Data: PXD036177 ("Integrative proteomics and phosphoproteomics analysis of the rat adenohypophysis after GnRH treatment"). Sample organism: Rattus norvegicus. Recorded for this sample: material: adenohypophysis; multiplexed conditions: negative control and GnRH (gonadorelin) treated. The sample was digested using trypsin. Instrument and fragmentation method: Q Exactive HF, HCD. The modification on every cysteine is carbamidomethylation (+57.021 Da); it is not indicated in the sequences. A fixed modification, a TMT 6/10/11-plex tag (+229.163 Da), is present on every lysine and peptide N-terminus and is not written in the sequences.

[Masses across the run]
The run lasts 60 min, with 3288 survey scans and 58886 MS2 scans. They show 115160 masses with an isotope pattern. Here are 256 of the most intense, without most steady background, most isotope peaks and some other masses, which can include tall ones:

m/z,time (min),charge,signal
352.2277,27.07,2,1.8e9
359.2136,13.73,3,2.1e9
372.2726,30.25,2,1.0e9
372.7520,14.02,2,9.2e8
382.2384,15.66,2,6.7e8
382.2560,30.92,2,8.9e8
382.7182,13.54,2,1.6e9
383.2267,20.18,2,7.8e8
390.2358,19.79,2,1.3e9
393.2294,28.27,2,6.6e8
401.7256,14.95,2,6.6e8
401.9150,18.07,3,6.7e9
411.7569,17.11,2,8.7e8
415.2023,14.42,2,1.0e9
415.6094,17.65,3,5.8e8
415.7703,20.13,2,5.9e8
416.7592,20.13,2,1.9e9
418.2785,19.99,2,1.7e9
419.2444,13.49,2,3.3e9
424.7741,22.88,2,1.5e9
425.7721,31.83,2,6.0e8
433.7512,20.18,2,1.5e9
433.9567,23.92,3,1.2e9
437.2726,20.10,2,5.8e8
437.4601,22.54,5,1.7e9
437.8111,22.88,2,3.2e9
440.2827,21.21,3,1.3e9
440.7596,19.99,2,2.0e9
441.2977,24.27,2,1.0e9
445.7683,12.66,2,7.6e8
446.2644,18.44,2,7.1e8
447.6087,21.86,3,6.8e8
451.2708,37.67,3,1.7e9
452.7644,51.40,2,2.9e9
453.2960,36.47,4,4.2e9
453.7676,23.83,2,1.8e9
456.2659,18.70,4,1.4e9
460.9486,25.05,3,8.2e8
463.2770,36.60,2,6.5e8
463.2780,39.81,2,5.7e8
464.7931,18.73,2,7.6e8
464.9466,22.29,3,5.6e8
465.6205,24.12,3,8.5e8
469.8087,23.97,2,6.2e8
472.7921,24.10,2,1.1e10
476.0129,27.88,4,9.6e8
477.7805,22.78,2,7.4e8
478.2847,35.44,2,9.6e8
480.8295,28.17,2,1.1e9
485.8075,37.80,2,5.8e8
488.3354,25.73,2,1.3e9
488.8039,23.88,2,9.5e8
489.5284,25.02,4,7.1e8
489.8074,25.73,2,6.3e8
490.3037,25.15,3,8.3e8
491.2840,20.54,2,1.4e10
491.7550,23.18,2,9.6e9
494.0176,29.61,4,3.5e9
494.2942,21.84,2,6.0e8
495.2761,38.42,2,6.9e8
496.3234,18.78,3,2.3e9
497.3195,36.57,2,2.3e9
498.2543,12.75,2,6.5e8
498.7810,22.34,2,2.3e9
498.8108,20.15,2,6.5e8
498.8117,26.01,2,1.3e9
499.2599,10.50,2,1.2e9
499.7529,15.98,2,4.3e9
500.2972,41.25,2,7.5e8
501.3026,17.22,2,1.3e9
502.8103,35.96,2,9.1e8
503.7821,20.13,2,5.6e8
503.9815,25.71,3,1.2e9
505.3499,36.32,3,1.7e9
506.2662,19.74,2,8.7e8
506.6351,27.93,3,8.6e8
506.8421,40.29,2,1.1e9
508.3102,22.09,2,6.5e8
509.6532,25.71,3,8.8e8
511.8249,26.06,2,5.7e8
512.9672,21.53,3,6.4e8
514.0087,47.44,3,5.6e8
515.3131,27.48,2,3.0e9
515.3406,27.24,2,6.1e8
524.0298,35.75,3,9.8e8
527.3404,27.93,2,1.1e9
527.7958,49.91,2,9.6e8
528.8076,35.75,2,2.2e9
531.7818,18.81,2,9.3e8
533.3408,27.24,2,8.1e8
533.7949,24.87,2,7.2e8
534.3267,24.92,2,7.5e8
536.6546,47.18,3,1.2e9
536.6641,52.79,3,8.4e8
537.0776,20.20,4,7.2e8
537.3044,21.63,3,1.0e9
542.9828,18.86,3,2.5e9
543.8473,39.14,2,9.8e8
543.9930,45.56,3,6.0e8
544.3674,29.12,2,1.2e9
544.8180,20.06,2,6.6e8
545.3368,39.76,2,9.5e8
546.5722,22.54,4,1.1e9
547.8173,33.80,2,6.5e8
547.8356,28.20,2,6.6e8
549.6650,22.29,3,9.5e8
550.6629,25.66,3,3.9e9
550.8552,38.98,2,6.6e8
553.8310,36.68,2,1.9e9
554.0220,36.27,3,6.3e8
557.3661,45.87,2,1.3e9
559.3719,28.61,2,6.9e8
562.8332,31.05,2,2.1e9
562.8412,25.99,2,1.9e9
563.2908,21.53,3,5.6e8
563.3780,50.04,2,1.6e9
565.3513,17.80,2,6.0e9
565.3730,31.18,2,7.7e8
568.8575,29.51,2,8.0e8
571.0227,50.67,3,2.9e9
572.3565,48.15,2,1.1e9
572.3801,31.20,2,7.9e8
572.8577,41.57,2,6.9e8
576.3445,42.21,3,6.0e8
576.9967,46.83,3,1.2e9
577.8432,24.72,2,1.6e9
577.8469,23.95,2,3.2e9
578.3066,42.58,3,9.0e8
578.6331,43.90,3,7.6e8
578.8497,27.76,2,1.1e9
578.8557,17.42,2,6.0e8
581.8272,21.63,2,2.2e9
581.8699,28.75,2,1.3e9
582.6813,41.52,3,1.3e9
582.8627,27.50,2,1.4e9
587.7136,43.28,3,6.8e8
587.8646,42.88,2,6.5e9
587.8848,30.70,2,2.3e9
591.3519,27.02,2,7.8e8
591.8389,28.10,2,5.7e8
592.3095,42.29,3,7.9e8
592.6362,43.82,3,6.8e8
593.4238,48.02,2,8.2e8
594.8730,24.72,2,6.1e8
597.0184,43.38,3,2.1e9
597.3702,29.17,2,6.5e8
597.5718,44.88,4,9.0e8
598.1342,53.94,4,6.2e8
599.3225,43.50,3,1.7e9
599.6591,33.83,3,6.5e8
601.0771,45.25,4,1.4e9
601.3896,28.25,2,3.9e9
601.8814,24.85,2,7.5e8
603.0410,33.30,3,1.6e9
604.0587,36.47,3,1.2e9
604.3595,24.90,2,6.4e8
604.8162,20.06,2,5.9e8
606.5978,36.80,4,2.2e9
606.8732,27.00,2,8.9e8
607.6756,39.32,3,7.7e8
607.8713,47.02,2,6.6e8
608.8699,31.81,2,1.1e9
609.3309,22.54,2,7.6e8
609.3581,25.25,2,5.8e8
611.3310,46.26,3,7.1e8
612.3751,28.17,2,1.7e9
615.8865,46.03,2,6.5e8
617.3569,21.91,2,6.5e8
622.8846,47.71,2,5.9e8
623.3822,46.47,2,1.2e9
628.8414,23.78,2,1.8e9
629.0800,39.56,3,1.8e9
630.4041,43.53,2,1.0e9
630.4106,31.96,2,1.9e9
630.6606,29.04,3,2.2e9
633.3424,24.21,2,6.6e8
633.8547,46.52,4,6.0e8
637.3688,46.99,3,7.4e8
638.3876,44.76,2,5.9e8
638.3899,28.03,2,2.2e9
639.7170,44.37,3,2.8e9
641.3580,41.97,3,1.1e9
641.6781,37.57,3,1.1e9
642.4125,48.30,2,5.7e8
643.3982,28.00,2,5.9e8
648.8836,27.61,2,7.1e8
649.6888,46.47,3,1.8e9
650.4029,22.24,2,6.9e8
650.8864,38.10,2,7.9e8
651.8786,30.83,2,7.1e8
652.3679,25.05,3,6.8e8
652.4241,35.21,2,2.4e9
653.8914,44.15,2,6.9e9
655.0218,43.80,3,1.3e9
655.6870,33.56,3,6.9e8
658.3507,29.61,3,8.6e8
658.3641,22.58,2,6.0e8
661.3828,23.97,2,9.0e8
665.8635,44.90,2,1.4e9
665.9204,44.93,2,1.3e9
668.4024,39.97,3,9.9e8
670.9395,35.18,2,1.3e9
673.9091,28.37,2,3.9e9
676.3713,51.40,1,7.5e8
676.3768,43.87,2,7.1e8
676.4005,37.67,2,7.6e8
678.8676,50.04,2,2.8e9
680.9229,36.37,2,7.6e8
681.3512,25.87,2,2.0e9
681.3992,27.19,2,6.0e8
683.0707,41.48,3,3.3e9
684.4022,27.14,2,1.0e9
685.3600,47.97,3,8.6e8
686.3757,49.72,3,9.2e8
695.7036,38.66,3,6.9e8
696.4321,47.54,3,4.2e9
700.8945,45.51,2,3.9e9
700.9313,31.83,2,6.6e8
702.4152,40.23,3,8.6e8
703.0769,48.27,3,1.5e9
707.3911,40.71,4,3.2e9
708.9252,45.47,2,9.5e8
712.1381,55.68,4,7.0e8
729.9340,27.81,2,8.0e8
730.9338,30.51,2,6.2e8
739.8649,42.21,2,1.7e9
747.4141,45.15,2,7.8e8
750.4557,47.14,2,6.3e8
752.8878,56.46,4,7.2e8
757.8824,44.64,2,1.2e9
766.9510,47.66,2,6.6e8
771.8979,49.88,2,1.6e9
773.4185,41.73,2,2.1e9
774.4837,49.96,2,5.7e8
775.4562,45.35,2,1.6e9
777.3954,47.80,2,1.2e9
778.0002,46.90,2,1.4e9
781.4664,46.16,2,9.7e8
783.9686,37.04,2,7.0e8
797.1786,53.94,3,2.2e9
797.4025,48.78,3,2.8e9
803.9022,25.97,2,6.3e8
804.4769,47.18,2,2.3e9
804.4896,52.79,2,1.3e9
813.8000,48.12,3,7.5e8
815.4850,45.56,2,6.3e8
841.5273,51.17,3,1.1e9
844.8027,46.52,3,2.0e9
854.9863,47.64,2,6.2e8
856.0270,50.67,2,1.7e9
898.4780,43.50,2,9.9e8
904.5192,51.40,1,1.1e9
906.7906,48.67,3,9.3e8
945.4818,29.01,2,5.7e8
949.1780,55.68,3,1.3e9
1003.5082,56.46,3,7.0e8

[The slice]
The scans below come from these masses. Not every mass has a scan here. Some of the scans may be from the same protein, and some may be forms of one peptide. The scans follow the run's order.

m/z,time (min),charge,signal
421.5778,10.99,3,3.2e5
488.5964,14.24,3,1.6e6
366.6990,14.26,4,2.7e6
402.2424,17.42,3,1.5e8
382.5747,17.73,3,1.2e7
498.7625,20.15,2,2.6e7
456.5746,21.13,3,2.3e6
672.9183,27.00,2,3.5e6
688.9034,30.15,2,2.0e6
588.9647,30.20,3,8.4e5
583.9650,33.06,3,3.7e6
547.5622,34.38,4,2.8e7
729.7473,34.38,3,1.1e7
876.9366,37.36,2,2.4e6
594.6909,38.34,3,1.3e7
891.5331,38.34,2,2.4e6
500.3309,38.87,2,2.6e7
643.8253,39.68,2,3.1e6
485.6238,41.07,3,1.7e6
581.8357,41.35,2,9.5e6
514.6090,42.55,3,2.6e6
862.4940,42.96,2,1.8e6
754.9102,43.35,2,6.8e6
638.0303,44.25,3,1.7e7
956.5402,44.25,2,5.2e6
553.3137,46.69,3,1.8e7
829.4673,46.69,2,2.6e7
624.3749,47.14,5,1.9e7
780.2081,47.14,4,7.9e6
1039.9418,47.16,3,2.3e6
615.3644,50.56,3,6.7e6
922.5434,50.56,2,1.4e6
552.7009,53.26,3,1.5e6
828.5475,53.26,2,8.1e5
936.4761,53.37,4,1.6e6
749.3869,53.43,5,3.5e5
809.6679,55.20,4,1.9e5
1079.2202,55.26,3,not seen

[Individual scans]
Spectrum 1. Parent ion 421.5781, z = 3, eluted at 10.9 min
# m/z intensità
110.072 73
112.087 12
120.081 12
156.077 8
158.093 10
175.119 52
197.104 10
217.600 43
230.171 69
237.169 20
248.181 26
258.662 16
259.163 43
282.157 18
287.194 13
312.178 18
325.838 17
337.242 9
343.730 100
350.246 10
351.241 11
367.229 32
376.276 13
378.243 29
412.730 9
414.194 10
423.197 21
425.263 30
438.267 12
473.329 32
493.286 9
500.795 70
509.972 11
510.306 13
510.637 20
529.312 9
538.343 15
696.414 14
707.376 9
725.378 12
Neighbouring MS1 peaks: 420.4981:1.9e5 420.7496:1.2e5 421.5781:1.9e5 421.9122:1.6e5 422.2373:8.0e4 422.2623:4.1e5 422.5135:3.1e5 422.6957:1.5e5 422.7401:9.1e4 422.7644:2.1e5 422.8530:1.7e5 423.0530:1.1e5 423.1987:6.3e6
Assignments:
mz,ion
175.119,y1 +R
312.178,y2 +H
425.263,y3 +L
538.343,y4 +I
696.414,y6 +GT
367.229,b1 +H
438.267,b2 +A
725.378,b5 +EGT
158.093,y1-NH3
110.072,imm. H
112.087,imm. R-NH3
230.171,intact tag
Proposed peptide: HAEGTILHR [99%]
Source protein: Coronin-7 (Coro7, O35828)

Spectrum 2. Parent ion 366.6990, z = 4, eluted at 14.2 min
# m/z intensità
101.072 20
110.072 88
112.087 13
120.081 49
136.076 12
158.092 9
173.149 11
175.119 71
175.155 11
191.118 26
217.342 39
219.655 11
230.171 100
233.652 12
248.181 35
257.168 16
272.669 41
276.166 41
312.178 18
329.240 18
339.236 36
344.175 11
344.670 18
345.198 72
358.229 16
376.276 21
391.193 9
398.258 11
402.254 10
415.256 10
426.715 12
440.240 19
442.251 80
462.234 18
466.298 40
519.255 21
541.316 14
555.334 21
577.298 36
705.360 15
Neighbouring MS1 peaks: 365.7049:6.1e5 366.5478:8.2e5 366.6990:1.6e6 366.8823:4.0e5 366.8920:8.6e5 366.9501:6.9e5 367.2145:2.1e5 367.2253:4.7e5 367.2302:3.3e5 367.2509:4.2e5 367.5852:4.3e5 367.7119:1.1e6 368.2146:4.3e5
Assignments:
mz,ion
175.119,y1 +R
312.178,y2 +H
440.240,y3 +Q
577.298,y4 +H
705.360,y5 +Q
426.715,y6++ +F
462.234,y7++ +A
345.198,b1 +D
442.251,b2 +P
541.316,b3 +V
158.092,y1-NH3
344.670,y5-NH3++
101.072,imm. Q
110.072,imm. H
112.087,imm. R-NH3
120.081,imm. F
230.171,intact tag
Proposed peptide: DPVAFQHQHR [99%]
Source protein: Large subunit GTPase 1 homolog (Lsg1, Q5BJT6)

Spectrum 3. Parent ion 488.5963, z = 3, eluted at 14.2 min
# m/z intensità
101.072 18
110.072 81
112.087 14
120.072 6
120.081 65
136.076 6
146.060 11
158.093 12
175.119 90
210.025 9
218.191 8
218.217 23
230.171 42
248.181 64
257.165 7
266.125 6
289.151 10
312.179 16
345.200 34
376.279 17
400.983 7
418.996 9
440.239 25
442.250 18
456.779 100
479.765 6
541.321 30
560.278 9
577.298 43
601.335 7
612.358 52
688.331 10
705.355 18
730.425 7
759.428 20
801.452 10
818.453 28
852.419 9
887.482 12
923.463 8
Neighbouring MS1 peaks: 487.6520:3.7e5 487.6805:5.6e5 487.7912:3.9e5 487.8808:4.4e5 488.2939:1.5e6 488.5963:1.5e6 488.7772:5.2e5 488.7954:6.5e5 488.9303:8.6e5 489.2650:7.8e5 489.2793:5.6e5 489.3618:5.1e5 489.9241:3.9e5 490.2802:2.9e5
The same neutral mass as scan 2, in a different charge state and at about the same time. Recurring here: scan 2's b1, b2, b3, y1, y2, y3, y4 and y5.
Assignments:
mz,ion
175.119,y1 +R
312.179,y2 +H
440.239,y3 +Q
577.298,y4 +H
289.151,y4++
705.355,y5 +Q
852.419,y6 +F
923.463,y7 +A
345.200,b1 +D
442.250,b2 +P
541.321,b3 +V
612.358,b4 +A
759.428,b5 +F
887.482,b6 +Q
158.093,y1-NH3
560.278,y4-NH3
688.331,y5-NH3
266.125,internal QH
101.072,imm. Q
110.072,imm. H
112.087,imm. R-NH3
120.081,imm. F
230.171,intact tag
Proposed peptide: DPVAFQHQHR [99%]
Source protein: Large subunit GTPase 1 homolog (Lsg1, Q5BJT6)

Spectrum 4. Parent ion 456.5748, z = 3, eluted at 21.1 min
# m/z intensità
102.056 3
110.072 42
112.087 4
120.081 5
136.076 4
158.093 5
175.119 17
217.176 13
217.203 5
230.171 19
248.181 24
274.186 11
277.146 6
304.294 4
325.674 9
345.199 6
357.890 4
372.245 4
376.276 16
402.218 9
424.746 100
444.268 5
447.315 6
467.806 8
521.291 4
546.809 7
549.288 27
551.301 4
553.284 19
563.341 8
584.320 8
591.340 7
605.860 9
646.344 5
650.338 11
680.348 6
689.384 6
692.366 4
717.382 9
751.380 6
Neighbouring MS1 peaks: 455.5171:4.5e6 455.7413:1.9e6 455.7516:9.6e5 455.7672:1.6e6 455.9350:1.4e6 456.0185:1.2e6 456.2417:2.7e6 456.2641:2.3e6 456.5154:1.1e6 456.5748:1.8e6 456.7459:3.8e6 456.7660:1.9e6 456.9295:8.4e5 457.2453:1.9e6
Assignments:
mz,ion
175.119,y1 +R
553.284,y5
277.146,y5++
650.338,y6 +P
325.674,y6++
402.218,b2 +GD
549.288,b3 +F
646.344,b4 +P
717.382,b5 +A
158.093,y1-NH3
521.291,a3
689.384,a5
110.072,imm. H
112.087,imm. R-NH3
120.081,imm. F
230.171,intact tag
Proposed peptide: GDFPAPPGSHR isolated at M+1 [99%]
Source protein: LIM domain 7 (Lmo7, A0ABK0LP56)

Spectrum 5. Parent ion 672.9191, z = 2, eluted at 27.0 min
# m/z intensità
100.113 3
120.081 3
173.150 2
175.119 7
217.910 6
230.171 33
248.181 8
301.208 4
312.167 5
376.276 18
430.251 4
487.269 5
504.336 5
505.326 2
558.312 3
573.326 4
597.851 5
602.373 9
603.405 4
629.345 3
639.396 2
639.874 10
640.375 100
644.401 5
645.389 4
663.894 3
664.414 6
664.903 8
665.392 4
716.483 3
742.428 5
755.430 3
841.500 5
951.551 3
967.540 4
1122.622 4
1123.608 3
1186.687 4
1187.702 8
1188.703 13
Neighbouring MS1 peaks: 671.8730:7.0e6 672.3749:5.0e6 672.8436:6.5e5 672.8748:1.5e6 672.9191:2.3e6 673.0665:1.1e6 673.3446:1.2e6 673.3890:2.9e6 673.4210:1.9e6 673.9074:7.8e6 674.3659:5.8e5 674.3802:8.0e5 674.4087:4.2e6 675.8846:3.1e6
Assignments:
mz,ion
376.276,y1 +K
504.336,y2 +Q
603.405,y3 +V
716.483,y4 +L
301.208,b1 +A
430.251,b2 +Q(+0.98)
558.312,b3 +Q
629.345,b4 +A
742.428,b5 +L
841.500,b6 +V
951.551,b7-H2O
230.171,intact tag
Proposed peptide: AQ(+0.98)QALVQK [98%]
Source protein: ATP synthase peripheral stalk subunit b, mitochondrial (Atp5pb, P19511)

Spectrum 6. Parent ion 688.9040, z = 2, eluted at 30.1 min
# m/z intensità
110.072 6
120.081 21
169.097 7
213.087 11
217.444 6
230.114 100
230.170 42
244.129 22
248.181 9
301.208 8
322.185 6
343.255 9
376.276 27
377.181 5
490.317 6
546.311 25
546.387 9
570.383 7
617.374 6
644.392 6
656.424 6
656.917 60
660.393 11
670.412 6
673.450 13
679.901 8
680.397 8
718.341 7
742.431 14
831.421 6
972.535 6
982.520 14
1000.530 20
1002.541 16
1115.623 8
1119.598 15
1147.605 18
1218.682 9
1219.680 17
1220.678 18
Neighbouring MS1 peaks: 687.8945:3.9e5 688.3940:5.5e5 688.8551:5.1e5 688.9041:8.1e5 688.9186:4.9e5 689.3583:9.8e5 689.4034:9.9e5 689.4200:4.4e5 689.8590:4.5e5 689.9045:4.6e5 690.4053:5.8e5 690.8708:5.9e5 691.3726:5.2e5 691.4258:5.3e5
Assignments:
mz,ion
376.276,y1 +K
546.387,y3 +GL
301.208,b1 +A
718.341,b4 +CEQ
831.421,b5 +I
679.901,precursor-H2O++
680.397,precursor-NH3++
230.170,intact tag
Proposed peptide: ACEQIGLK [90%]
Source protein: LIM domain 7 (Lmo7, A0ABK0LP56)

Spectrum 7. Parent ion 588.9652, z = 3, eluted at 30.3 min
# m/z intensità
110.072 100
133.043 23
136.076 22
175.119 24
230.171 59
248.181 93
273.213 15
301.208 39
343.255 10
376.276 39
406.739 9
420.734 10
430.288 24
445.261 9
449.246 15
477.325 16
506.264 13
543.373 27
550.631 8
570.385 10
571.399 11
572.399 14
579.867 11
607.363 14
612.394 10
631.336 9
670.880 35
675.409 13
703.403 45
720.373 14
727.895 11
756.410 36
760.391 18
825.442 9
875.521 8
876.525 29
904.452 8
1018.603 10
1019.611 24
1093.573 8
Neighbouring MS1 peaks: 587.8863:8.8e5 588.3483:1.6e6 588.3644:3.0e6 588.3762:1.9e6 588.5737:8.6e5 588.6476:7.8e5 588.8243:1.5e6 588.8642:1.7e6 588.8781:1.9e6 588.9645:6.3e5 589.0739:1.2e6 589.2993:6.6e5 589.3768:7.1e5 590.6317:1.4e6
Assignments:
mz,ion
175.119,y1 +R
720.373,y6
904.452,y8 +PS
445.261,b2 +SQ
631.336,b3 +W
760.391,b4 +E
136.076,imm. Y
230.171,intact tag
Proposed peptide: SQWETPSPTPSYR [90%]
Source protein: RNA helicase (Dhx38, D4A321)

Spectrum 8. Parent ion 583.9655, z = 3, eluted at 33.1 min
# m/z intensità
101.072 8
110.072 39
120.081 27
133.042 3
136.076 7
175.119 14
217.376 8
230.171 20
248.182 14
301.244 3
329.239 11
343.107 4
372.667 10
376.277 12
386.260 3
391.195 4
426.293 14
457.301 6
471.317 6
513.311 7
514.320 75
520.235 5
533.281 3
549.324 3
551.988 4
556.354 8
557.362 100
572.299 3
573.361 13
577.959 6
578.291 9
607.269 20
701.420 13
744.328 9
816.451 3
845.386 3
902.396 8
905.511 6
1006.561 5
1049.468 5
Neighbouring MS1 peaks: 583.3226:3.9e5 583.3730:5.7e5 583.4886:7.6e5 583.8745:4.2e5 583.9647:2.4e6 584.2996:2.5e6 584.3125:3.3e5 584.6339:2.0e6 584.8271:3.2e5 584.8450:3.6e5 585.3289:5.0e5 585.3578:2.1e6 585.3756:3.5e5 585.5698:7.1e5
Assignments:
mz,ion
175.119,y1 +R
391.195,y3 +SE
520.235,y4 +E
607.269,y5 +S
744.328,y6 +H
372.667,y6++
845.386,y7 +T
902.396,y8 +G
1049.468,y9 +F
426.293,b2 +PV
573.361,b3 +F
701.420,b4 +Q
905.511,b6 +FG
1006.561,b7 +T
577.959,precursor-H2O+++
578.291,precursor-NH3+++
101.072,imm. Q
110.072,imm. H
120.081,imm. F
230.171,intact tag
Proposed peptide: PVFQFGTHSESER [99%]
Source protein: Lipid scramblase CLPTM1L (Clptm1l, A6JUX5)

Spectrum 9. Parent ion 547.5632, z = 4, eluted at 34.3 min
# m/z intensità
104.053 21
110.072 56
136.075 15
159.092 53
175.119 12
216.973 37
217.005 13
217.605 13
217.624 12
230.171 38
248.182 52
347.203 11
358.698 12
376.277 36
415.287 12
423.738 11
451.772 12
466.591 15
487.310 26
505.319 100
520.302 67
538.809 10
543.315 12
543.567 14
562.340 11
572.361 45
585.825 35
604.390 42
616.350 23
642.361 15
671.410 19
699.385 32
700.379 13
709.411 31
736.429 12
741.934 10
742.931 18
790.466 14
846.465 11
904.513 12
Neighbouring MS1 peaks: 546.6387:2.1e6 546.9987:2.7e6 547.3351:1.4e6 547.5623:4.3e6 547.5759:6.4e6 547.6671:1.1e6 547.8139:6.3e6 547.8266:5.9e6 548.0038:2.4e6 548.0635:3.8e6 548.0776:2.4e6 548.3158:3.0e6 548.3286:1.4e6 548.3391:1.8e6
Assignments:
mz,ion
376.277,y1 +K
505.319,y2 +E
604.390,y3 +V
790.466,y4 +W
904.513,y5 +N
451.772,b4++
520.302,b5++ +H
347.203,b5+++
585.825,b6++ +M
642.361,b7++ +I
699.385,b8++ +N
466.591,b8+++
487.310,y2-H2O
104.053,imm. M
110.072,imm. H
159.092,imm. W
230.171,intact tag
Proposed peptide: KEGEHMINWVEK [99%]
Source protein: ATP synthase peripheral stalk subunit b, mitochondrial (Atp5pb, P19511)

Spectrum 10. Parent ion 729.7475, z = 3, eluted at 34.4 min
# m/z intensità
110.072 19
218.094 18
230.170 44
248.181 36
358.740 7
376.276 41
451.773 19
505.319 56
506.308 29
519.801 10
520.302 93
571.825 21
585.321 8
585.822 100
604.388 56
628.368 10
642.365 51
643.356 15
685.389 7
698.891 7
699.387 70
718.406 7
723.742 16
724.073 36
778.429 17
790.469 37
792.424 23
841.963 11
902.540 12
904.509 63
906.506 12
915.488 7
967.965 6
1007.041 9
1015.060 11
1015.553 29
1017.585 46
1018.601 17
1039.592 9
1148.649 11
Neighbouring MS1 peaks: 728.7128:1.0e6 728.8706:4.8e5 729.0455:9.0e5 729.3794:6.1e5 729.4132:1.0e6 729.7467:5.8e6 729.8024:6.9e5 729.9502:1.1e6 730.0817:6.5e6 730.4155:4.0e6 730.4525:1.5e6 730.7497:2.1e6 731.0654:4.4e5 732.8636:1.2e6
The same neutral mass as scan 9, at another charge and at about the same time. Shared peaks include that scan's b6++, b7++, b8++, y1, y2, y3, y4 and y5.
Assignments:
mz,ion
376.276,y1 +K
505.319,y2 +E
604.388,y3 +V
790.469,y4 +W
904.509,y5 +N
1017.585,y6 +I
1148.649,y7 +M
643.356,y8++ +H
358.740,b2++ +KE
902.540,b4 +GE
451.773,b4++
1039.592,b5 +H
520.302,b5++
585.822,b6++ +M
642.365,b7++ +I
699.387,b8++ +N
792.424,b9++ +W
841.963,b10++ +V
723.742,precursor-H2O+++
724.073,precursor-NH3+++
110.072,imm. H
230.170,intact tag
Proposed peptide: KEGEHMINWVEK [99%]
Source protein: ATP synthase peripheral stalk subunit b, mitochondrial (Atp5pb, P19511)

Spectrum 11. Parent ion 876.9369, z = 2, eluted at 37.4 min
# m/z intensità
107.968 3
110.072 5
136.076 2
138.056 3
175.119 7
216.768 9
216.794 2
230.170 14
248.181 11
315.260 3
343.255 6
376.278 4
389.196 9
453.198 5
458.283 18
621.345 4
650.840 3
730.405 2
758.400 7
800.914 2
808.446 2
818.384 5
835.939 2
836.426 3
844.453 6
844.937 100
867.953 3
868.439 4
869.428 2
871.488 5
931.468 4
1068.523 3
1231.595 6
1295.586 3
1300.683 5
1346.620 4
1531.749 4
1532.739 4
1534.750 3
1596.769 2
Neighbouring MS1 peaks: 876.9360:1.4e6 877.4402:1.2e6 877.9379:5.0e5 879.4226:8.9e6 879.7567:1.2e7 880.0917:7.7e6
Assignments:
mz,ion
175.119,y1 +R
453.198,y3 +M(+15.99)M
1295.586,y10
343.255,b1 +L
458.283,b2 +D
621.345,b3 +Y
758.400,b4 +H
871.488,b5 +I
1300.683,b9
650.840,b9++
389.196,y3-CH4SO
818.384,y7-CH4SO
931.468,y8-CH4SO
1068.523,y9-CH4SO
1231.595,y10-CH4SO
1346.620,y11-CH4SO
315.260,a1
730.405,a4
844.937,precursor-CH4SO++
110.072,imm. H
136.076,imm. Y
230.170,intact tag
Proposed peptide: LDYHISVQDM(+15.99)MR [50%] or LDYHISVQDMM(+15.99)R [45%]
The fragments leave the site open.
Source protein: ATP synthase peripheral stalk subunit b, mitochondrial (Atp5pb, P19511)

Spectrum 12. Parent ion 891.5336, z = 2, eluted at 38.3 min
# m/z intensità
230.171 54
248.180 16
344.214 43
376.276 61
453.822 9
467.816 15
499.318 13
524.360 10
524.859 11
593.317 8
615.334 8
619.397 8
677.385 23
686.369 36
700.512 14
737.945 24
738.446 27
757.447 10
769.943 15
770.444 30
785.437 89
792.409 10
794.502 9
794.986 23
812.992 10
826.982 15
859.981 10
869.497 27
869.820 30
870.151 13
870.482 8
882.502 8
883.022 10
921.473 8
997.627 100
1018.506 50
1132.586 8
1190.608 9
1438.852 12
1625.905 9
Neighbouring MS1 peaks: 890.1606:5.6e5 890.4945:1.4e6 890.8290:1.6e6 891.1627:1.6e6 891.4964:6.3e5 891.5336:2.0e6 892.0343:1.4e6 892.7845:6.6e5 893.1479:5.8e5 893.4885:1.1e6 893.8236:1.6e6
Assignments:
mz,ion
376.276,y1 +K
619.397,y4 +GSV
997.627,y8
499.318,y8++
1438.852,y13
344.214,b1 +N
615.334,b4 +PSS
686.369,b5 +A
785.437,b6 +V
757.447,a6
883.022,precursor-NH3++
230.171,intact tag
Proposed peptide: NPSSAVPPLAGSVK [99%]
Source protein: LIM domain 7 (Lmo7, A0ABK0LP56)

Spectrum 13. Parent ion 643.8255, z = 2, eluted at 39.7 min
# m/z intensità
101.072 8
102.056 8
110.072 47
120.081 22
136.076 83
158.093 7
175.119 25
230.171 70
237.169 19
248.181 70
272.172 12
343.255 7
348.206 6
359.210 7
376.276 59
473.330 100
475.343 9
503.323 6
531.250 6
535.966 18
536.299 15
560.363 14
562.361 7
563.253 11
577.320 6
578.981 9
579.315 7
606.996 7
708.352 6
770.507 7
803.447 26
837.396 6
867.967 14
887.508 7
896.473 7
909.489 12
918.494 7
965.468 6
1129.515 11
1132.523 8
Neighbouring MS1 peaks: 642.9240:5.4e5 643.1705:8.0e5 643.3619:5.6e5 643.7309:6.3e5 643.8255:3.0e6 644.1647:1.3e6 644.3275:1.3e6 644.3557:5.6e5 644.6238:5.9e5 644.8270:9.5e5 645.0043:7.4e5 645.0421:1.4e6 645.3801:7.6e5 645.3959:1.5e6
Assignments:
mz,ion
175.119,y1 +R
359.210,b1 +E
577.320,b3 +AF
708.352,b4 +M
837.396,b5 +E
965.468,b6 +Q
158.093,y1-NH3
101.072,imm. Q
102.056,imm. E
120.081,imm. F
230.171,intact tag
Proposed peptide: EAFMEQFR [90%]
Source protein: Tubulin gamma-1 chain (Tubg1, P83888)

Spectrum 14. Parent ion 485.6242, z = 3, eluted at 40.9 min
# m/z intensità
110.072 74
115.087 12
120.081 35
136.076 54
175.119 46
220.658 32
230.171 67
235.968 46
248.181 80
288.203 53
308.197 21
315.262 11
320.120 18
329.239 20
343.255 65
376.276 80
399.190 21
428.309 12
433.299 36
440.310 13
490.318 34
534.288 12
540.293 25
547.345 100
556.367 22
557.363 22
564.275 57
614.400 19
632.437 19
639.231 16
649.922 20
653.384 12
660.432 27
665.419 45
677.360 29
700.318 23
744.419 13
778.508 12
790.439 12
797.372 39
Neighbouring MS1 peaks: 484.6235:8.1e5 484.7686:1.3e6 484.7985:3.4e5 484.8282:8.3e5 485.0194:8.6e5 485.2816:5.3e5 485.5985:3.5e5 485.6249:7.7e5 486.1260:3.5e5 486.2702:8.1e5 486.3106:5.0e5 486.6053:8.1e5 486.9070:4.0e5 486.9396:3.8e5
Assignments:
mz,ion
175.119,y1 +R
564.275,y5
677.360,y6 +L
790.439,y7 +L
343.255,b1 +L
440.310,b2 +P
665.419,b4 +PQ
778.508,b5 +L
315.262,a1
230.171,intact tag
Proposed peptide: LPPQLLSTSNR [99%]
Source protein: LIM domain 7 (Lmo7, A0ABK0LP56)
Further peaks fit a co-eluting peptide: LFGIPCHDLR [z=3] - y2 288.203, y4 540.293, b3 547.345, b4 660.432, y5 700.318, y6 797.372

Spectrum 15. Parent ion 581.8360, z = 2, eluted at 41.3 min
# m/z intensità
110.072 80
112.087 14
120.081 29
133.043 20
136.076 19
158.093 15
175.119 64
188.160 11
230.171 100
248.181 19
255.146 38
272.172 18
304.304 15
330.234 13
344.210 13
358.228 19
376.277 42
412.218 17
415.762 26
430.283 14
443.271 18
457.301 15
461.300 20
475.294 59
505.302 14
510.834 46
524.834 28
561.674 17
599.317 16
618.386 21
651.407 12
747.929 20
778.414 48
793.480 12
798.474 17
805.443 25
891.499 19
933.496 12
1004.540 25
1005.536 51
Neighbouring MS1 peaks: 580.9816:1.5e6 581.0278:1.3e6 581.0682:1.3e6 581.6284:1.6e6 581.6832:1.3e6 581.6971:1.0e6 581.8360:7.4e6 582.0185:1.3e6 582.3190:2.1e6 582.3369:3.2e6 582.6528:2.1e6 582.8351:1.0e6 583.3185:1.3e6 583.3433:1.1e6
Assignments:
mz,ion
175.119,y1 +R
272.172,y2 +P
805.443,y6
358.228,b1 +Q
505.302,b2 +F
618.386,b3 +L
778.414,b4 +C
891.499,b5 +I
158.093,y1-NH3
255.146,y2-NH3
330.234,a1
112.087,imm. R-NH3
120.081,imm. F
133.043,imm. C(cam)
230.171,intact tag
Proposed peptide: QFLCIPR [99%]
Source protein: Large subunit GTPase 1 homolog (Lsg1, Q5BJT6)

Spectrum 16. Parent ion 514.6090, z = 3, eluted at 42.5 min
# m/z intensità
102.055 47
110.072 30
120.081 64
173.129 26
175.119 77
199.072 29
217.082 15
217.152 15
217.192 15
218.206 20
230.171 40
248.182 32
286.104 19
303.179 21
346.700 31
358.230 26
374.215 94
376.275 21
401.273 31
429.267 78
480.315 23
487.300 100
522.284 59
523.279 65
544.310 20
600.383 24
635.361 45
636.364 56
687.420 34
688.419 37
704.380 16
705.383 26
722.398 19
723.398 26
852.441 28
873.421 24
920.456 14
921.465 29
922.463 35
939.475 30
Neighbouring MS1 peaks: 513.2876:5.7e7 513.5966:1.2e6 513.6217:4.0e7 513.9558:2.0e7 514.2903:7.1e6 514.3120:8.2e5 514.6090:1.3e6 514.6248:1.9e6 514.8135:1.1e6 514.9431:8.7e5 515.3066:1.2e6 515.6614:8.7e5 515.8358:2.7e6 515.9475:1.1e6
Assignments:
mz,ion
175.119,y1 +R
358.230,b1 +Q
544.310,b2 +W
873.421,b5 +VDD
110.072,imm. H
120.081,imm. F
230.171,intact tag
Proposed peptide: QWVDDFPLHR [90%]
Source protein: Krev interaction trapped protein 1 (Krit1, A6K277)

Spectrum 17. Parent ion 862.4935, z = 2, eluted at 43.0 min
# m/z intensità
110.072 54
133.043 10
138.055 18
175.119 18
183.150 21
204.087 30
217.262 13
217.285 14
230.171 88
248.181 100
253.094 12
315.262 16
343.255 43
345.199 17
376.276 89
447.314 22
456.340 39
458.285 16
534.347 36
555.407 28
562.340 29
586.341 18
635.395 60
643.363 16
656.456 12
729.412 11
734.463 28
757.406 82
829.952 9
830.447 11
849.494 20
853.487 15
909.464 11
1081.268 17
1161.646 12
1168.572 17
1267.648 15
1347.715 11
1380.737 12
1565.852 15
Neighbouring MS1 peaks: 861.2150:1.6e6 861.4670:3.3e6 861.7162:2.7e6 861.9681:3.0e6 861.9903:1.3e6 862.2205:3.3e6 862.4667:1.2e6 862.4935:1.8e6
Assignments:
mz,ion
376.276,y1 +K
562.340,y3 +AD
909.464,y6 +TMD
1168.572,y9 +TSA
1267.648,y10 +V
1380.737,y11 +I
343.255,b1 +L
456.340,b2 +I
555.407,b3 +V
656.456,b4 +T
1161.646,b9
1347.715,b11 +AD
315.262,a1
853.487,precursor-NH3++
230.171,intact tag
Proposed peptide: LIVTSATMDADK isolated at M+1 [99%]
Source protein: RNA helicase (Dhx38, D4A321)

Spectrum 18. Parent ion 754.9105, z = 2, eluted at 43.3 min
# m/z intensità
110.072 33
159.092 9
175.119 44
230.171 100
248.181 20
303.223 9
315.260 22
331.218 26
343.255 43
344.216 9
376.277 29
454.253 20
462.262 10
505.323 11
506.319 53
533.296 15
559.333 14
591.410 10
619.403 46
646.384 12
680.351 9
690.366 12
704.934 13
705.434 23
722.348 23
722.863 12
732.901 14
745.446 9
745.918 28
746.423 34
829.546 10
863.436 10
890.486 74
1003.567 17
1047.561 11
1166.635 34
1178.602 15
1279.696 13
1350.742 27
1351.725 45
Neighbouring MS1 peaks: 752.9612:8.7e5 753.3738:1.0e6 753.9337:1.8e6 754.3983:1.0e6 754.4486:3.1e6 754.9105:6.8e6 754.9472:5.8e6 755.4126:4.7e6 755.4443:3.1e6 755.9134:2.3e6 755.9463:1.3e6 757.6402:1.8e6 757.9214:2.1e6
Assignments:
mz,ion
175.119,y1 +R
863.436,y8
1047.561,y10 +AL
331.218,b1 +T
462.262,b2 +M
533.296,b3 +A
646.384,b4 +L
1178.602,b9
303.223,a1
159.092,imm. W
230.171,intact tag
Proposed peptide: TMALTWASSGVR [99%]
Source protein: Peroxisomal trans-2-enoyl-CoA reductase (Pecr, Q9WVK3)
Further peaks fit a co-eluting peptide: IYIPLPEAHAR [z=2] - y4 454.253, b2 506.319, b3 619.403, y6 680.351, y8 890.486, y9 1003.567, y10 1166.635

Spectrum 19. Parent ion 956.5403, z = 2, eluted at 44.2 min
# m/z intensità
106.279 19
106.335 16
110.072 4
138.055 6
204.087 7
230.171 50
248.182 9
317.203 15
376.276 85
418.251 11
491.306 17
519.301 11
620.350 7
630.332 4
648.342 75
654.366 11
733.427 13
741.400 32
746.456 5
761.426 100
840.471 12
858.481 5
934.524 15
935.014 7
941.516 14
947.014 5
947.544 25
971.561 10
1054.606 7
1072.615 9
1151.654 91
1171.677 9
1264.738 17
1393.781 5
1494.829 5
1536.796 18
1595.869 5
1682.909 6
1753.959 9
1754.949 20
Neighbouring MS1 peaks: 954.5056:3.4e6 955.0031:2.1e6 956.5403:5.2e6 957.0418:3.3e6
Assignments:
mz,ion
376.276,y1 +K
491.306,y2 +D
654.366,y3 +Y
741.400,y4 +S
840.471,y5 +V
941.516,y6 +T
1054.606,y7 +L
1151.654,y8 +P
1264.738,y9 +L
1393.781,y10 +E
1494.829,y11 +T
1595.869,y12 +T
317.203,b1 +S
418.251,b2 +T
519.301,b3 +T
648.342,b4 +E
761.426,b5 +L
858.481,b6 +P
971.561,b7 +L
1072.615,b8 +T
1171.677,b9 +V
1536.796,b12 +SYD
630.332,b4-H2O
620.350,a4
733.427,a5
947.544,precursor-H2O++
230.171,intact tag
Proposed peptide: STTELPLTVSYDK [99%]
Source protein: Lipid scramblase CLPTM1L (Clptm1l, A6JUX5)

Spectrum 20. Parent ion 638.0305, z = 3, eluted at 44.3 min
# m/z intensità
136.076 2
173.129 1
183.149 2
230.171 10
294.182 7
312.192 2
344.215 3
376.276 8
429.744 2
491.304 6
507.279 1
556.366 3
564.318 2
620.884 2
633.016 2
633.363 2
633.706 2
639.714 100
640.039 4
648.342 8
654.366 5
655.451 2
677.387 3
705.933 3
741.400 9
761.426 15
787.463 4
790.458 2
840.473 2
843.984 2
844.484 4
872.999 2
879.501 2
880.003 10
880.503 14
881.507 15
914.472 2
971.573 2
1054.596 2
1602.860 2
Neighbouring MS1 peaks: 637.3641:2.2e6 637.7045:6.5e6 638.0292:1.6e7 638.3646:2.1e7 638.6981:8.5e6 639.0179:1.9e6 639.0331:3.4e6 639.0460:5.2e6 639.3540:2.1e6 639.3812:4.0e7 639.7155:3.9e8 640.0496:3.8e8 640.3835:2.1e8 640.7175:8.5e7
Same neutral mass as scan 19, in a different charge state and at about the same time. Recurring here: that scan's b5, b7, y1, y2, y3, y4, y5 and y7.
Assignments:
mz,ion
376.276,y1 +K
491.304,y2 +D
654.366,y3 +Y
741.400,y4 +S
840.473,y5 +V
1054.596,y7 +LT
648.342,b4
761.426,b5 +L
971.573,b7 +PL
294.182,internal PLT-H2O
312.192,internal PLT
136.076,imm. Y
230.171,intact tag
Proposed peptide: STTELPLTVSYDK [99%]
Source protein: Lipid scramblase CLPTM1L (Clptm1l, A6JUX5)

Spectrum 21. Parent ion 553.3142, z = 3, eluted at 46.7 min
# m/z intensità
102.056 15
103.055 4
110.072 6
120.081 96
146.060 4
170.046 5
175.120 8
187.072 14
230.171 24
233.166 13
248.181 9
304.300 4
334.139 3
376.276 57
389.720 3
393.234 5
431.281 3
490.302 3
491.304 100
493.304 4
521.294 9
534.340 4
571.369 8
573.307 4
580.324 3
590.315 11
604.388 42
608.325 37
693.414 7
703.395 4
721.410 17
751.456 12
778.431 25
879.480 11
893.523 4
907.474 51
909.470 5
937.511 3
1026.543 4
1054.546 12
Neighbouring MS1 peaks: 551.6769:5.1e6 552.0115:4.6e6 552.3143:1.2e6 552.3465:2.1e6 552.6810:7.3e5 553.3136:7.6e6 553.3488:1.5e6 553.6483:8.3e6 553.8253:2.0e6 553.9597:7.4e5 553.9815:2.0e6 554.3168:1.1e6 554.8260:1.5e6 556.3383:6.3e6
Assignments:
mz,ion
376.276,y1 +K
491.304,y2 +D
604.388,y3 +I
751.456,y4 +F
393.234,b1 +Y
521.294,b3 +GA
608.325,b4 +S
721.410,b5 +I
778.431,b6 +G
907.474,b7 +E
1054.546,b8 +F
590.315,b4-H2O
703.395,b5-H2O
693.414,a5
879.480,a7
1026.543,a8
187.072,internal GE
334.139,internal GEF
102.056,imm. E
120.081,imm. F
230.171,intact tag
Proposed peptide: YGASIGEFIDK [99%]
Source protein: ATP synthase peripheral stalk subunit b, mitochondrial (Atp5pb, P19511)

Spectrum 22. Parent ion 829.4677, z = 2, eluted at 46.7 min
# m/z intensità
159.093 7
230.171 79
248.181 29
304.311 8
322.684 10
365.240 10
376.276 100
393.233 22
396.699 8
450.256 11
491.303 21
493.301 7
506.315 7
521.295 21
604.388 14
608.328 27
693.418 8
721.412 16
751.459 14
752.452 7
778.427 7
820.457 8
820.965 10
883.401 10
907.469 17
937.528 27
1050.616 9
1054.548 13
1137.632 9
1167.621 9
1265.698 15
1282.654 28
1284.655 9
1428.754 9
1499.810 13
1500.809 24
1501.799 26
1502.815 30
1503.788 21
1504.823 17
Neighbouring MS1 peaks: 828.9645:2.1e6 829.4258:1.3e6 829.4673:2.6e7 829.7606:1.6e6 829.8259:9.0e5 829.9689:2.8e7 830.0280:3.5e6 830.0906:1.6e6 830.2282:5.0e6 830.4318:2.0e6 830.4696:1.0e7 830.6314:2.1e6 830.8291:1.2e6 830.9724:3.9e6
The same neutral mass as scan 21, at another charge and at about the same time. The peaks in common include that scan's b5, b6, b7, b8, y1, y2, y3 and y4.
Assignments:
mz,ion
376.276,y1 +K
491.303,y2 +D
604.388,y3 +I
751.459,y4 +F
937.528,y6 +GE
1050.616,y7 +I
1137.632,y8 +S
1265.698,y10 +GA
393.233,b1 +Y
450.256,b2 +G
521.295,b3 +A
608.328,b4 +S
721.412,b5 +I
778.427,b6 +G
907.469,b7 +E
1054.548,b8 +F
1167.621,b9 +I
1282.654,b10 +D
365.240,a1
493.301,a3
693.418,a5
820.457,precursor-H2O++
820.965,precursor-NH3++
230.171,intact tag
Proposed peptide: YGASIGEFIDK [99%]
Source protein: ATP synthase peripheral stalk subunit b, mitochondrial (Atp5pb, P19511)

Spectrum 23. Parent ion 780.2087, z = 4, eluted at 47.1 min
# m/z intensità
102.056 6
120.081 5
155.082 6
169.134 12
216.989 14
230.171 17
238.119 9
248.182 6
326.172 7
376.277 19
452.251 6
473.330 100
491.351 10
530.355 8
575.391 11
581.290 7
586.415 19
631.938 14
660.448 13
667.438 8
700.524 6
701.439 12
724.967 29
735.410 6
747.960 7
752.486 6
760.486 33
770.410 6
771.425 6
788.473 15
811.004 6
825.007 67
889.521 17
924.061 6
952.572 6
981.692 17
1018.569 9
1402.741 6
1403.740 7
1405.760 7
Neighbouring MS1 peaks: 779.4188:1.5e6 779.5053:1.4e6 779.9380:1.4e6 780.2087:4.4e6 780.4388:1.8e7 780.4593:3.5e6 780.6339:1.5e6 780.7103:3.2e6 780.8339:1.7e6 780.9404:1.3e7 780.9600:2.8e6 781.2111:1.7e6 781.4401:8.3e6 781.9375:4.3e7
Assignments:
mz,ion
376.277,y1 +K
473.330,y2 +P
586.415,y3 +L
701.439,y4 +D
788.473,y5 +S
889.521,y6 +T
1018.569,y7 +E
735.410,y12++
700.524,b2 +KL
981.692,b5 +PLA
491.351,b5++
575.391,b7++ +PA
631.938,b8++ +L
660.448,b9++ +G
724.967,b10++ +E
760.486,b11++ +A
825.007,b12++ +E
924.061,b14++ +PT
952.572,b15++ +G
155.082,internal GP
326.172,internal PVE
452.251,internal PTGPV
102.056,imm. E
230.171,intact tag
Proposed peptide: KLPLAPALGEAEPTGPVETSDLPK [99%]
Source protein: Cyclin-K (Ccnk, A1L1L5)

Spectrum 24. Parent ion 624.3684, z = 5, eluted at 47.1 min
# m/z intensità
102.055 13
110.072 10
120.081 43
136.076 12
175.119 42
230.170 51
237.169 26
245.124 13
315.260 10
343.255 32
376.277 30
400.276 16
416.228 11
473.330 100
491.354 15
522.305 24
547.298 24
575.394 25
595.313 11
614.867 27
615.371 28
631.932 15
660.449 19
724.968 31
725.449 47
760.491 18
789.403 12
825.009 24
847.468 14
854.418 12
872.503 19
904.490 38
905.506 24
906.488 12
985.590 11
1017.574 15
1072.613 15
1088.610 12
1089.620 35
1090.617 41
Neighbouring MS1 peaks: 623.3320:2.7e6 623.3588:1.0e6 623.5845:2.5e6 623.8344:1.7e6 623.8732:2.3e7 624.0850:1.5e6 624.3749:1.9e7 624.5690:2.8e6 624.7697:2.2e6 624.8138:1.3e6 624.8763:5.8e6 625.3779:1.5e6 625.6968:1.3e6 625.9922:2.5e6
The same neutral mass as scan 23, in a different charge state and at about the same time. Recurring here: scan 23's b7++, b8++, b9++, b10++, b11++, b12++, y1 and y2.
Assignments:
mz,ion
376.277,y1 +K
473.330,y2 +P
237.169,y2++
575.394,b7++
631.932,b8++ +L
660.449,b9++ +G
724.968,b10++ +E
760.491,b11++ +A
825.009,b12++ +E
872.503,y6-NH3
102.055,imm. E
230.170,intact tag
Proposed peptide: KLPLAPALGEAEPTGPVETSDLPK [90%]
Source protein: Cyclin-K (Ccnk, A1L1L5)

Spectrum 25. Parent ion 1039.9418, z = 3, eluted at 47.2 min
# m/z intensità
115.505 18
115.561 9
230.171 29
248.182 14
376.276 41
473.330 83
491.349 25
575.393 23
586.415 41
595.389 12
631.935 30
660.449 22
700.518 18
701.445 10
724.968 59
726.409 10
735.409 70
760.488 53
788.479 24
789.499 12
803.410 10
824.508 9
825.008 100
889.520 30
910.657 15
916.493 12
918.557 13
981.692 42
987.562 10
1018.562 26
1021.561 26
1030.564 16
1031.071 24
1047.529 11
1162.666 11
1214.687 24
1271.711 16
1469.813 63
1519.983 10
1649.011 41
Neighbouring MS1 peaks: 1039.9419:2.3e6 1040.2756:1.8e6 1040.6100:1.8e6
The same neutral mass as scan 24, at another charge and at about the same time. The peaks in common include that scan's b7++, b8++, b9++, b10++, b11++, b12++, y1 and y2.
Assignments:
mz,ion
376.276,y1 +K
473.330,y2 +P
586.415,y3 +L
701.445,y4 +D
788.479,y5 +S
889.520,y6 +T
1018.562,y7 +E
1214.687,y9 +PV
1271.711,y10 +G
1469.813,y12 +PT
735.409,y12++
700.518,b2 +KL
910.657,b4 +PL
981.692,b5 +A
491.349,b5++
575.393,b7++ +PA
631.935,b8++ +L
660.449,b9++ +G
724.968,b10++ +E
1519.983,b11 +A
760.488,b11++
1649.011,b12 +E
825.008,b12++
726.409,y12-H2O++
230.171,intact tag
Proposed peptide: KLPLAPALGEAEPTGPVETSDLPK [99%]
Source protein: Cyclin-K (Ccnk, A1L1L5)

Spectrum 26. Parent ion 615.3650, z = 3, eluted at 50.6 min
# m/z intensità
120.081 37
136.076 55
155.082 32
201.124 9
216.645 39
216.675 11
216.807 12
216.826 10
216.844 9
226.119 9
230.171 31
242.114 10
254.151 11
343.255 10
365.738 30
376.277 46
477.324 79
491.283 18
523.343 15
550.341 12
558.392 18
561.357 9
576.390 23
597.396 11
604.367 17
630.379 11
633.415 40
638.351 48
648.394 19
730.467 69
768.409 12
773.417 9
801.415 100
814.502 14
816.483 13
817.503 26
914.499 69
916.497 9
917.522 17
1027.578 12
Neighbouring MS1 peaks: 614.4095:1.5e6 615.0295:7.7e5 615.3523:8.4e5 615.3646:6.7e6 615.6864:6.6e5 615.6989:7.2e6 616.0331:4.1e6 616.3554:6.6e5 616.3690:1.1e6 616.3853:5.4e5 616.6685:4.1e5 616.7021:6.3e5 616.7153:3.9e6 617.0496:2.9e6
Assignments:
mz,ion
376.277,y1 +K
477.324,y2 +T
576.390,y3 +V
633.415,y4 +G
730.467,y5 +P
365.738,y5++
817.503,y6 +S
491.283,b2 +NF
638.351,b3 +F
801.415,b4 +Y
914.499,b5 +I
1027.578,b6 +I
773.417,a4
155.082,internal PG
201.124,internal IS
242.114,internal SPG
254.151,internal PGV
120.081,imm. F
136.076,imm. Y
230.171,intact tag
Proposed peptide: NFFYIISPGVTK [99%]
Source protein: Polypeptide N-acetylgalactosaminyltransferase 1 (Galnt1, Q10473)

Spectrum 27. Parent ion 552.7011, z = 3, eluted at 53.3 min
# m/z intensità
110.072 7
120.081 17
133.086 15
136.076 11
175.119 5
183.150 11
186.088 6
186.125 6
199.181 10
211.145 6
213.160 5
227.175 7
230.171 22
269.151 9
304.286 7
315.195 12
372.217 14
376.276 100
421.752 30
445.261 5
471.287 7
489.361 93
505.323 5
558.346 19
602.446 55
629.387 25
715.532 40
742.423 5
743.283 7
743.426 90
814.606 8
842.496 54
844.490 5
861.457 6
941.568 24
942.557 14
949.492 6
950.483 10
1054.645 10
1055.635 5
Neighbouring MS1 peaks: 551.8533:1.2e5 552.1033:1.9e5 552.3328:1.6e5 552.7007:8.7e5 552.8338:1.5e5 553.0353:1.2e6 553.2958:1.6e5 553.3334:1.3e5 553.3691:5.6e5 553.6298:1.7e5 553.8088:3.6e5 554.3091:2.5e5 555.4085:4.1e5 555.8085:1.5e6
Assignments:
mz,ion
376.276,y1 +K
489.361,y2 +L
602.446,y3 +L
715.532,y4 +L
814.606,y5 +V
445.261,b2 +TN
558.346,b3 +L
629.387,b4 +A
743.426,b5 +N
842.496,b6 +V
941.568,b7 +V
1054.645,b8 +L
186.088,internal AN
199.181,internal LL-CO
213.160,internal VL
227.175,internal LL
230.171,intact tag
Proposed peptide: TNLANVVLLLK [99%]
Source protein: RNA helicase (Dhx38, D4A321)

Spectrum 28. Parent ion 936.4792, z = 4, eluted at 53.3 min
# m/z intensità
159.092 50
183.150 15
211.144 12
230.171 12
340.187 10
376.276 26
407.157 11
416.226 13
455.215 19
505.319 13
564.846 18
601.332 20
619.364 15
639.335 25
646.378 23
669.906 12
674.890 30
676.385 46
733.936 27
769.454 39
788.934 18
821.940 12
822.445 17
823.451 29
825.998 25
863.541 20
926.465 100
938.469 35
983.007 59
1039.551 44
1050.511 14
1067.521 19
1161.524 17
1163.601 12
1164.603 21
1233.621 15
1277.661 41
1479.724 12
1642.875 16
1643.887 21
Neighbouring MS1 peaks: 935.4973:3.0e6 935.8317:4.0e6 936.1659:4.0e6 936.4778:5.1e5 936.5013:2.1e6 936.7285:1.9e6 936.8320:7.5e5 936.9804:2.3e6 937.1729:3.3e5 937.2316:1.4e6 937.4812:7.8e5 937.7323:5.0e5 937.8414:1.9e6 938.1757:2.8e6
Assignments:
mz,ion
376.276,y1 +K
505.319,y2 +E
619.364,y3 +N
676.385,y4 +G
823.451,y5 +F
1067.521,y7 +ED
1277.661,y9 +PL
639.335,y9++
1479.724,y11 +SD
863.541,b3 +FKE
564.846,b6++ +PPA
646.378,b7++ +Y
674.890,b8++ +G
788.934,b10++ +PM
926.465,b12++ +CD
983.007,b13++ +I
1039.551,b14++ +L
1233.621,b17++ +WSD
183.150,internal PL-CO
211.144,internal PL
340.187,internal PLE
455.215,internal DPLE
159.092,imm. W
230.171,intact tag
Proposed peptide: FKEPPAYGPMCDILWSDPLEDFGNEK [99%]
Source protein: Protein phosphatase 3 catalytic subunit alpha (Ppp3ca, P63329)

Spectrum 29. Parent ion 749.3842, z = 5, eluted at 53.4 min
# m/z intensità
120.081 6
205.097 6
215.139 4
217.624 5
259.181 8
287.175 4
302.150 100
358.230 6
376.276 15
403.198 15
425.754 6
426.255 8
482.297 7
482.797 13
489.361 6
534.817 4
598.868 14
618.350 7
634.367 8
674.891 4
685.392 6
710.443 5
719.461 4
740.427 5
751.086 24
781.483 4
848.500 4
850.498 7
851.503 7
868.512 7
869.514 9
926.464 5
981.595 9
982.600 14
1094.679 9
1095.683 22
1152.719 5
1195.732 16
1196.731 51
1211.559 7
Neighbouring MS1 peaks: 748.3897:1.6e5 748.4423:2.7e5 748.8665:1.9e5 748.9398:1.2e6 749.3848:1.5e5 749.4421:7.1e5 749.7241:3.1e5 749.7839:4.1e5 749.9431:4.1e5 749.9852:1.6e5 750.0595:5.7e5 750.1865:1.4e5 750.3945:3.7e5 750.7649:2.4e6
Same neutral mass as scan 28, in a different charge state and at about the same time. The peaks in common include that scan's b8++, b12++ and y1.
Assignments:
mz,ion
376.276,y1 +K
674.891,b8++
926.464,b12++
120.081,imm. F
Proposed peptide: FKEPPAYGPMCDILWSDPLEDFGNEK [60%]
Source protein: Protein phosphatase 3 catalytic subunit alpha (Ppp3ca, P63329), if the peptide is right

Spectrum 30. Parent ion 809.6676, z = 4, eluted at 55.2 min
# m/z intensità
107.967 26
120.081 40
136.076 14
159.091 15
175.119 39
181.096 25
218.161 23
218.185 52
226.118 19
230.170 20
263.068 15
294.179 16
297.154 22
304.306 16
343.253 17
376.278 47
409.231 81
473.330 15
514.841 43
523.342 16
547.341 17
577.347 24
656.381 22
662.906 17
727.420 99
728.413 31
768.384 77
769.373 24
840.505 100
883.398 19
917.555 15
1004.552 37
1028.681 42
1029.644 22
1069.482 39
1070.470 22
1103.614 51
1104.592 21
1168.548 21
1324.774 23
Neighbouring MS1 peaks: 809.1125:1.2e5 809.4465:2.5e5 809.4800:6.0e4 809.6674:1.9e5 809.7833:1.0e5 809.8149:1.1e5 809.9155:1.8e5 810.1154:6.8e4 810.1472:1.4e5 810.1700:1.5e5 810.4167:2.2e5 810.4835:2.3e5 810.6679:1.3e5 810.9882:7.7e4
Assignments:
mz,ion
175.119,y1 +R
409.231,y3 +PH
768.384,y6 +PFD
883.398,y7 +D
1069.482,y8 +W
1168.548,y9 +V
343.253,b1 +L
656.381,b4 +PDT
727.420,b5 +A
840.505,b6 +L
263.068,internal M(+15.99)D
120.081,imm. F
159.091,imm. W
230.170,intact tag
Proposed peptide: LPDTALPTLQN(+0.98)GAAVM(+15.99)DLVWDPFDPHR [60%] or LPDTALPTLQNGAAVM(+15.99)DLVWDPFDPHR isolated at M+1 [20%]
Deamidation and a 13C precursor both add about 1 Da.
Source protein: Coronin-7 (Coro7, O35828), if the peptide is right

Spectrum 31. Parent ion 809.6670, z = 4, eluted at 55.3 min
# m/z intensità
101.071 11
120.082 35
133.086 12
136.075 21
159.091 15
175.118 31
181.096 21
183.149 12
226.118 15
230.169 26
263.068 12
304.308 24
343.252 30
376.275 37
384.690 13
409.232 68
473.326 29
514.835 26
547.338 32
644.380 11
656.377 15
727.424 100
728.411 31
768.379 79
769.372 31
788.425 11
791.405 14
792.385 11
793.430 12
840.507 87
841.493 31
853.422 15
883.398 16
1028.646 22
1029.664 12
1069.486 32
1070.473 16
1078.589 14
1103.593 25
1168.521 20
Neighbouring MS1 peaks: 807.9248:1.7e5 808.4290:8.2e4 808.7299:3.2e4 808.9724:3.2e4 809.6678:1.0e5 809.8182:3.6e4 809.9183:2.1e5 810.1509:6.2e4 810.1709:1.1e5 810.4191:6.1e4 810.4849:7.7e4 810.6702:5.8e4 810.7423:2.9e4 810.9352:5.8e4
Assignments:
mz,ion
175.118,y1 +R
409.232,y3 +PH
768.379,y6 +PFD
384.690,y6++
883.398,y7 +D
1069.486,y8 +W
343.252,b1 +L
656.377,b4 +PDT
727.424,b5 +A
840.507,b6 +L
263.068,internal M(+15.99)D
101.071,imm. Q
120.082,imm. F
159.091,imm. W
230.169,intact tag
Proposed peptide: LPDTALPTLQN(+0.98)GAAVM(+15.99)DLVWDPFDPHR [75%] or LPDTALPTLQNGAAVM(+15.99)DLVWDPFDPHR isolated at M+1 [10%]
Deamidation and a 13C precursor both add about 1 Da.
Source protein: Coronin-7 (Coro7, O35828)

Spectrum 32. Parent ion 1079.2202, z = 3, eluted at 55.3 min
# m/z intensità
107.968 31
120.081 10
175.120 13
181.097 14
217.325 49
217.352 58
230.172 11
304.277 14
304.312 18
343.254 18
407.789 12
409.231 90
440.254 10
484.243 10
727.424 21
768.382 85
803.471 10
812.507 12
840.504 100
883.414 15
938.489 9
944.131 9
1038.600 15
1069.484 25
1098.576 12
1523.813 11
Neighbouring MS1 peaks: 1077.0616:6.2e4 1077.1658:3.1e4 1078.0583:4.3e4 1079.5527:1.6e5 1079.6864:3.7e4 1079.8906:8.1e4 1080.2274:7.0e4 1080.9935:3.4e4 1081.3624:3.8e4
Assignments:
mz,ion
175.120,y1 +R
409.231,y3 +PH
768.382,y6 +PFD
883.414,y7 +D
1069.484,y8 +W
343.254,b1 +L
727.424,b5
840.504,b6 +L
1038.600,b8 +PT
812.507,a6
440.254,internal PTLQ
120.081,imm. F
230.172,intact tag
Proposed peptide: LPDTALPTLQN(+0.98)GAAVM(+15.99)DLVWDPFDPHR [75%] or LPDTALPTLQNGAAVM(+15.99)DLVWDPFDPHR isolated at M+1 [10%]
Deamidation and a 13C precursor both add about 1 Da.
Source protein: Coronin-7 (Coro7, O35828)

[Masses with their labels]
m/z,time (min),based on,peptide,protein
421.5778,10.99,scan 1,HAEGTILHR,Coro7
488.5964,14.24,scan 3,DPVAFQHQHR,Lsg1
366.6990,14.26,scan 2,DPVAFQHQHR,Lsg1
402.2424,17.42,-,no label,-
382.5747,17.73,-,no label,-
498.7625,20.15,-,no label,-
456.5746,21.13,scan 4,GDFPAPPGSHR isolated at M+1,Lmo7
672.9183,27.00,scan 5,AQ(+0.98)QALVQK,Atp5pb
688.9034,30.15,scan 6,ACEQIGLK,Lmo7
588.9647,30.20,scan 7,SQWETPSPTPSYR,Dhx38
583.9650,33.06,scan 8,PVFQFGTHSESER,Clptm1l
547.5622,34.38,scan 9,KEGEHMINWVEK,Atp5pb
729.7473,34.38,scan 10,KEGEHMINWVEK,Atp5pb
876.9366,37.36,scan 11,LDYHISVQDM(+15.99)MR (site uncertain),Atp5pb
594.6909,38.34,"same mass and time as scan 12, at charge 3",NPSSAVPPLAGSVK,Lmo7
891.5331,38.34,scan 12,NPSSAVPPLAGSVK,Lmo7
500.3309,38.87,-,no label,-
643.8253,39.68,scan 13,EAFMEQFR,Tubg1
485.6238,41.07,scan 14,LPPQLLSTSNR,Lmo7
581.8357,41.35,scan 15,QFLCIPR,Lsg1
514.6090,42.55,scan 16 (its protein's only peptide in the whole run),QWVDDFPLHR,Krit1 (rests on one peptide)
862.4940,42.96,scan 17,LIVTSATMDADK isolated at M+1,Dhx38
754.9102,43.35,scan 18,TMALTWASSGVR,Pecr
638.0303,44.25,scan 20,STTELPLTVSYDK,Clptm1l
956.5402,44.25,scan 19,STTELPLTVSYDK,Clptm1l
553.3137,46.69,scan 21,YGASIGEFIDK,Atp5pb
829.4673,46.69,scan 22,YGASIGEFIDK,Atp5pb
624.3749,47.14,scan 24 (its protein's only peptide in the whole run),KLPLAPALGEAEPTGPVETSDLPK,Ccnk (rests on one peptide)
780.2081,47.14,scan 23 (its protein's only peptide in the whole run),KLPLAPALGEAEPTGPVETSDLPK,Ccnk (rests on one peptide)
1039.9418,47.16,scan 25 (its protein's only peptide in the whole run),KLPLAPALGEAEPTGPVETSDLPK,Ccnk (rests on one peptide)
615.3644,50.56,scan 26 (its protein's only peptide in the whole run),NFFYIISPGVTK,Galnt1 (rests on one peptide)
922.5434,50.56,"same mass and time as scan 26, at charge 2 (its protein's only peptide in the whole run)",NFFYIISPGVTK,Galnt1 (rests on one peptide)
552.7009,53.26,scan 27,TNLANVVLLLK,Dhx38
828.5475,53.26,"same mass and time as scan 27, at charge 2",TNLANVVLLLK,Dhx38
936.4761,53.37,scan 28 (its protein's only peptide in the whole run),FKEPPAYGPMCDILWSDPLEDFGNEK,Ppp3ca (rests on one peptide)
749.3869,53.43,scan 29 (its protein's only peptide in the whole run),FKEPPAYGPMCDILWSDPLEDFGNEK (uncertain),"Ppp3ca, if the peptide is right (rests on one peptide)"
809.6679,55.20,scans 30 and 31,LPDTALPTLQN(+0.98)GAAVM(+15.99)DLVWDPFDPHR (uncertain),Coro7
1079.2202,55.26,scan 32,LPDTALPTLQN(+0.98)GAAVM(+15.99)DLVWDPFDPHR (uncertain),Coro7

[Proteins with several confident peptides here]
- Scans 1, 31 and 32: 2 peptides of Coronin-7 (Coro7, O35828). These scans cover residues 472-480 and 530-556 of its 922 residues. Scan 30 may belong here too.
- Scans 2, 3 and 15: 2 peptides of Large subunit GTPase 1 homolog (Lsg1, Q5BJT6). These scans cover residues 109-115 and 551-560 of its 655 residues.
- Scans 4, 6, 12 and 14: 4 peptides of LIM domain 7 (Lmo7, A0ABK0LP56). These scans cover residues 79-86, 180-190, 1599-1609 and 1614-1627 of its 1729 residues.
- Scans 5, 9, 10, 11, 21 and 22: 4 peptides of ATP synthase peripheral stalk subunit b, mitochondrial (Atp5pb, P19511). These scans cover residues 116-126, 155-162, 197-208 and 210-221 of its 256 residues.
- Scans 7, 17 and 27: 3 peptides of RNA helicase (Dhx38, D4A321). These scans cover residues 229-241, 681-692 and 890-900 of its 1228 residues.
- Scans 8, 19 and 20: 2 peptides of Lipid scramblase CLPTM1L (Clptm1l, A6JUX5). These scans cover residues 232-244 and 380-392 of its 539 residues.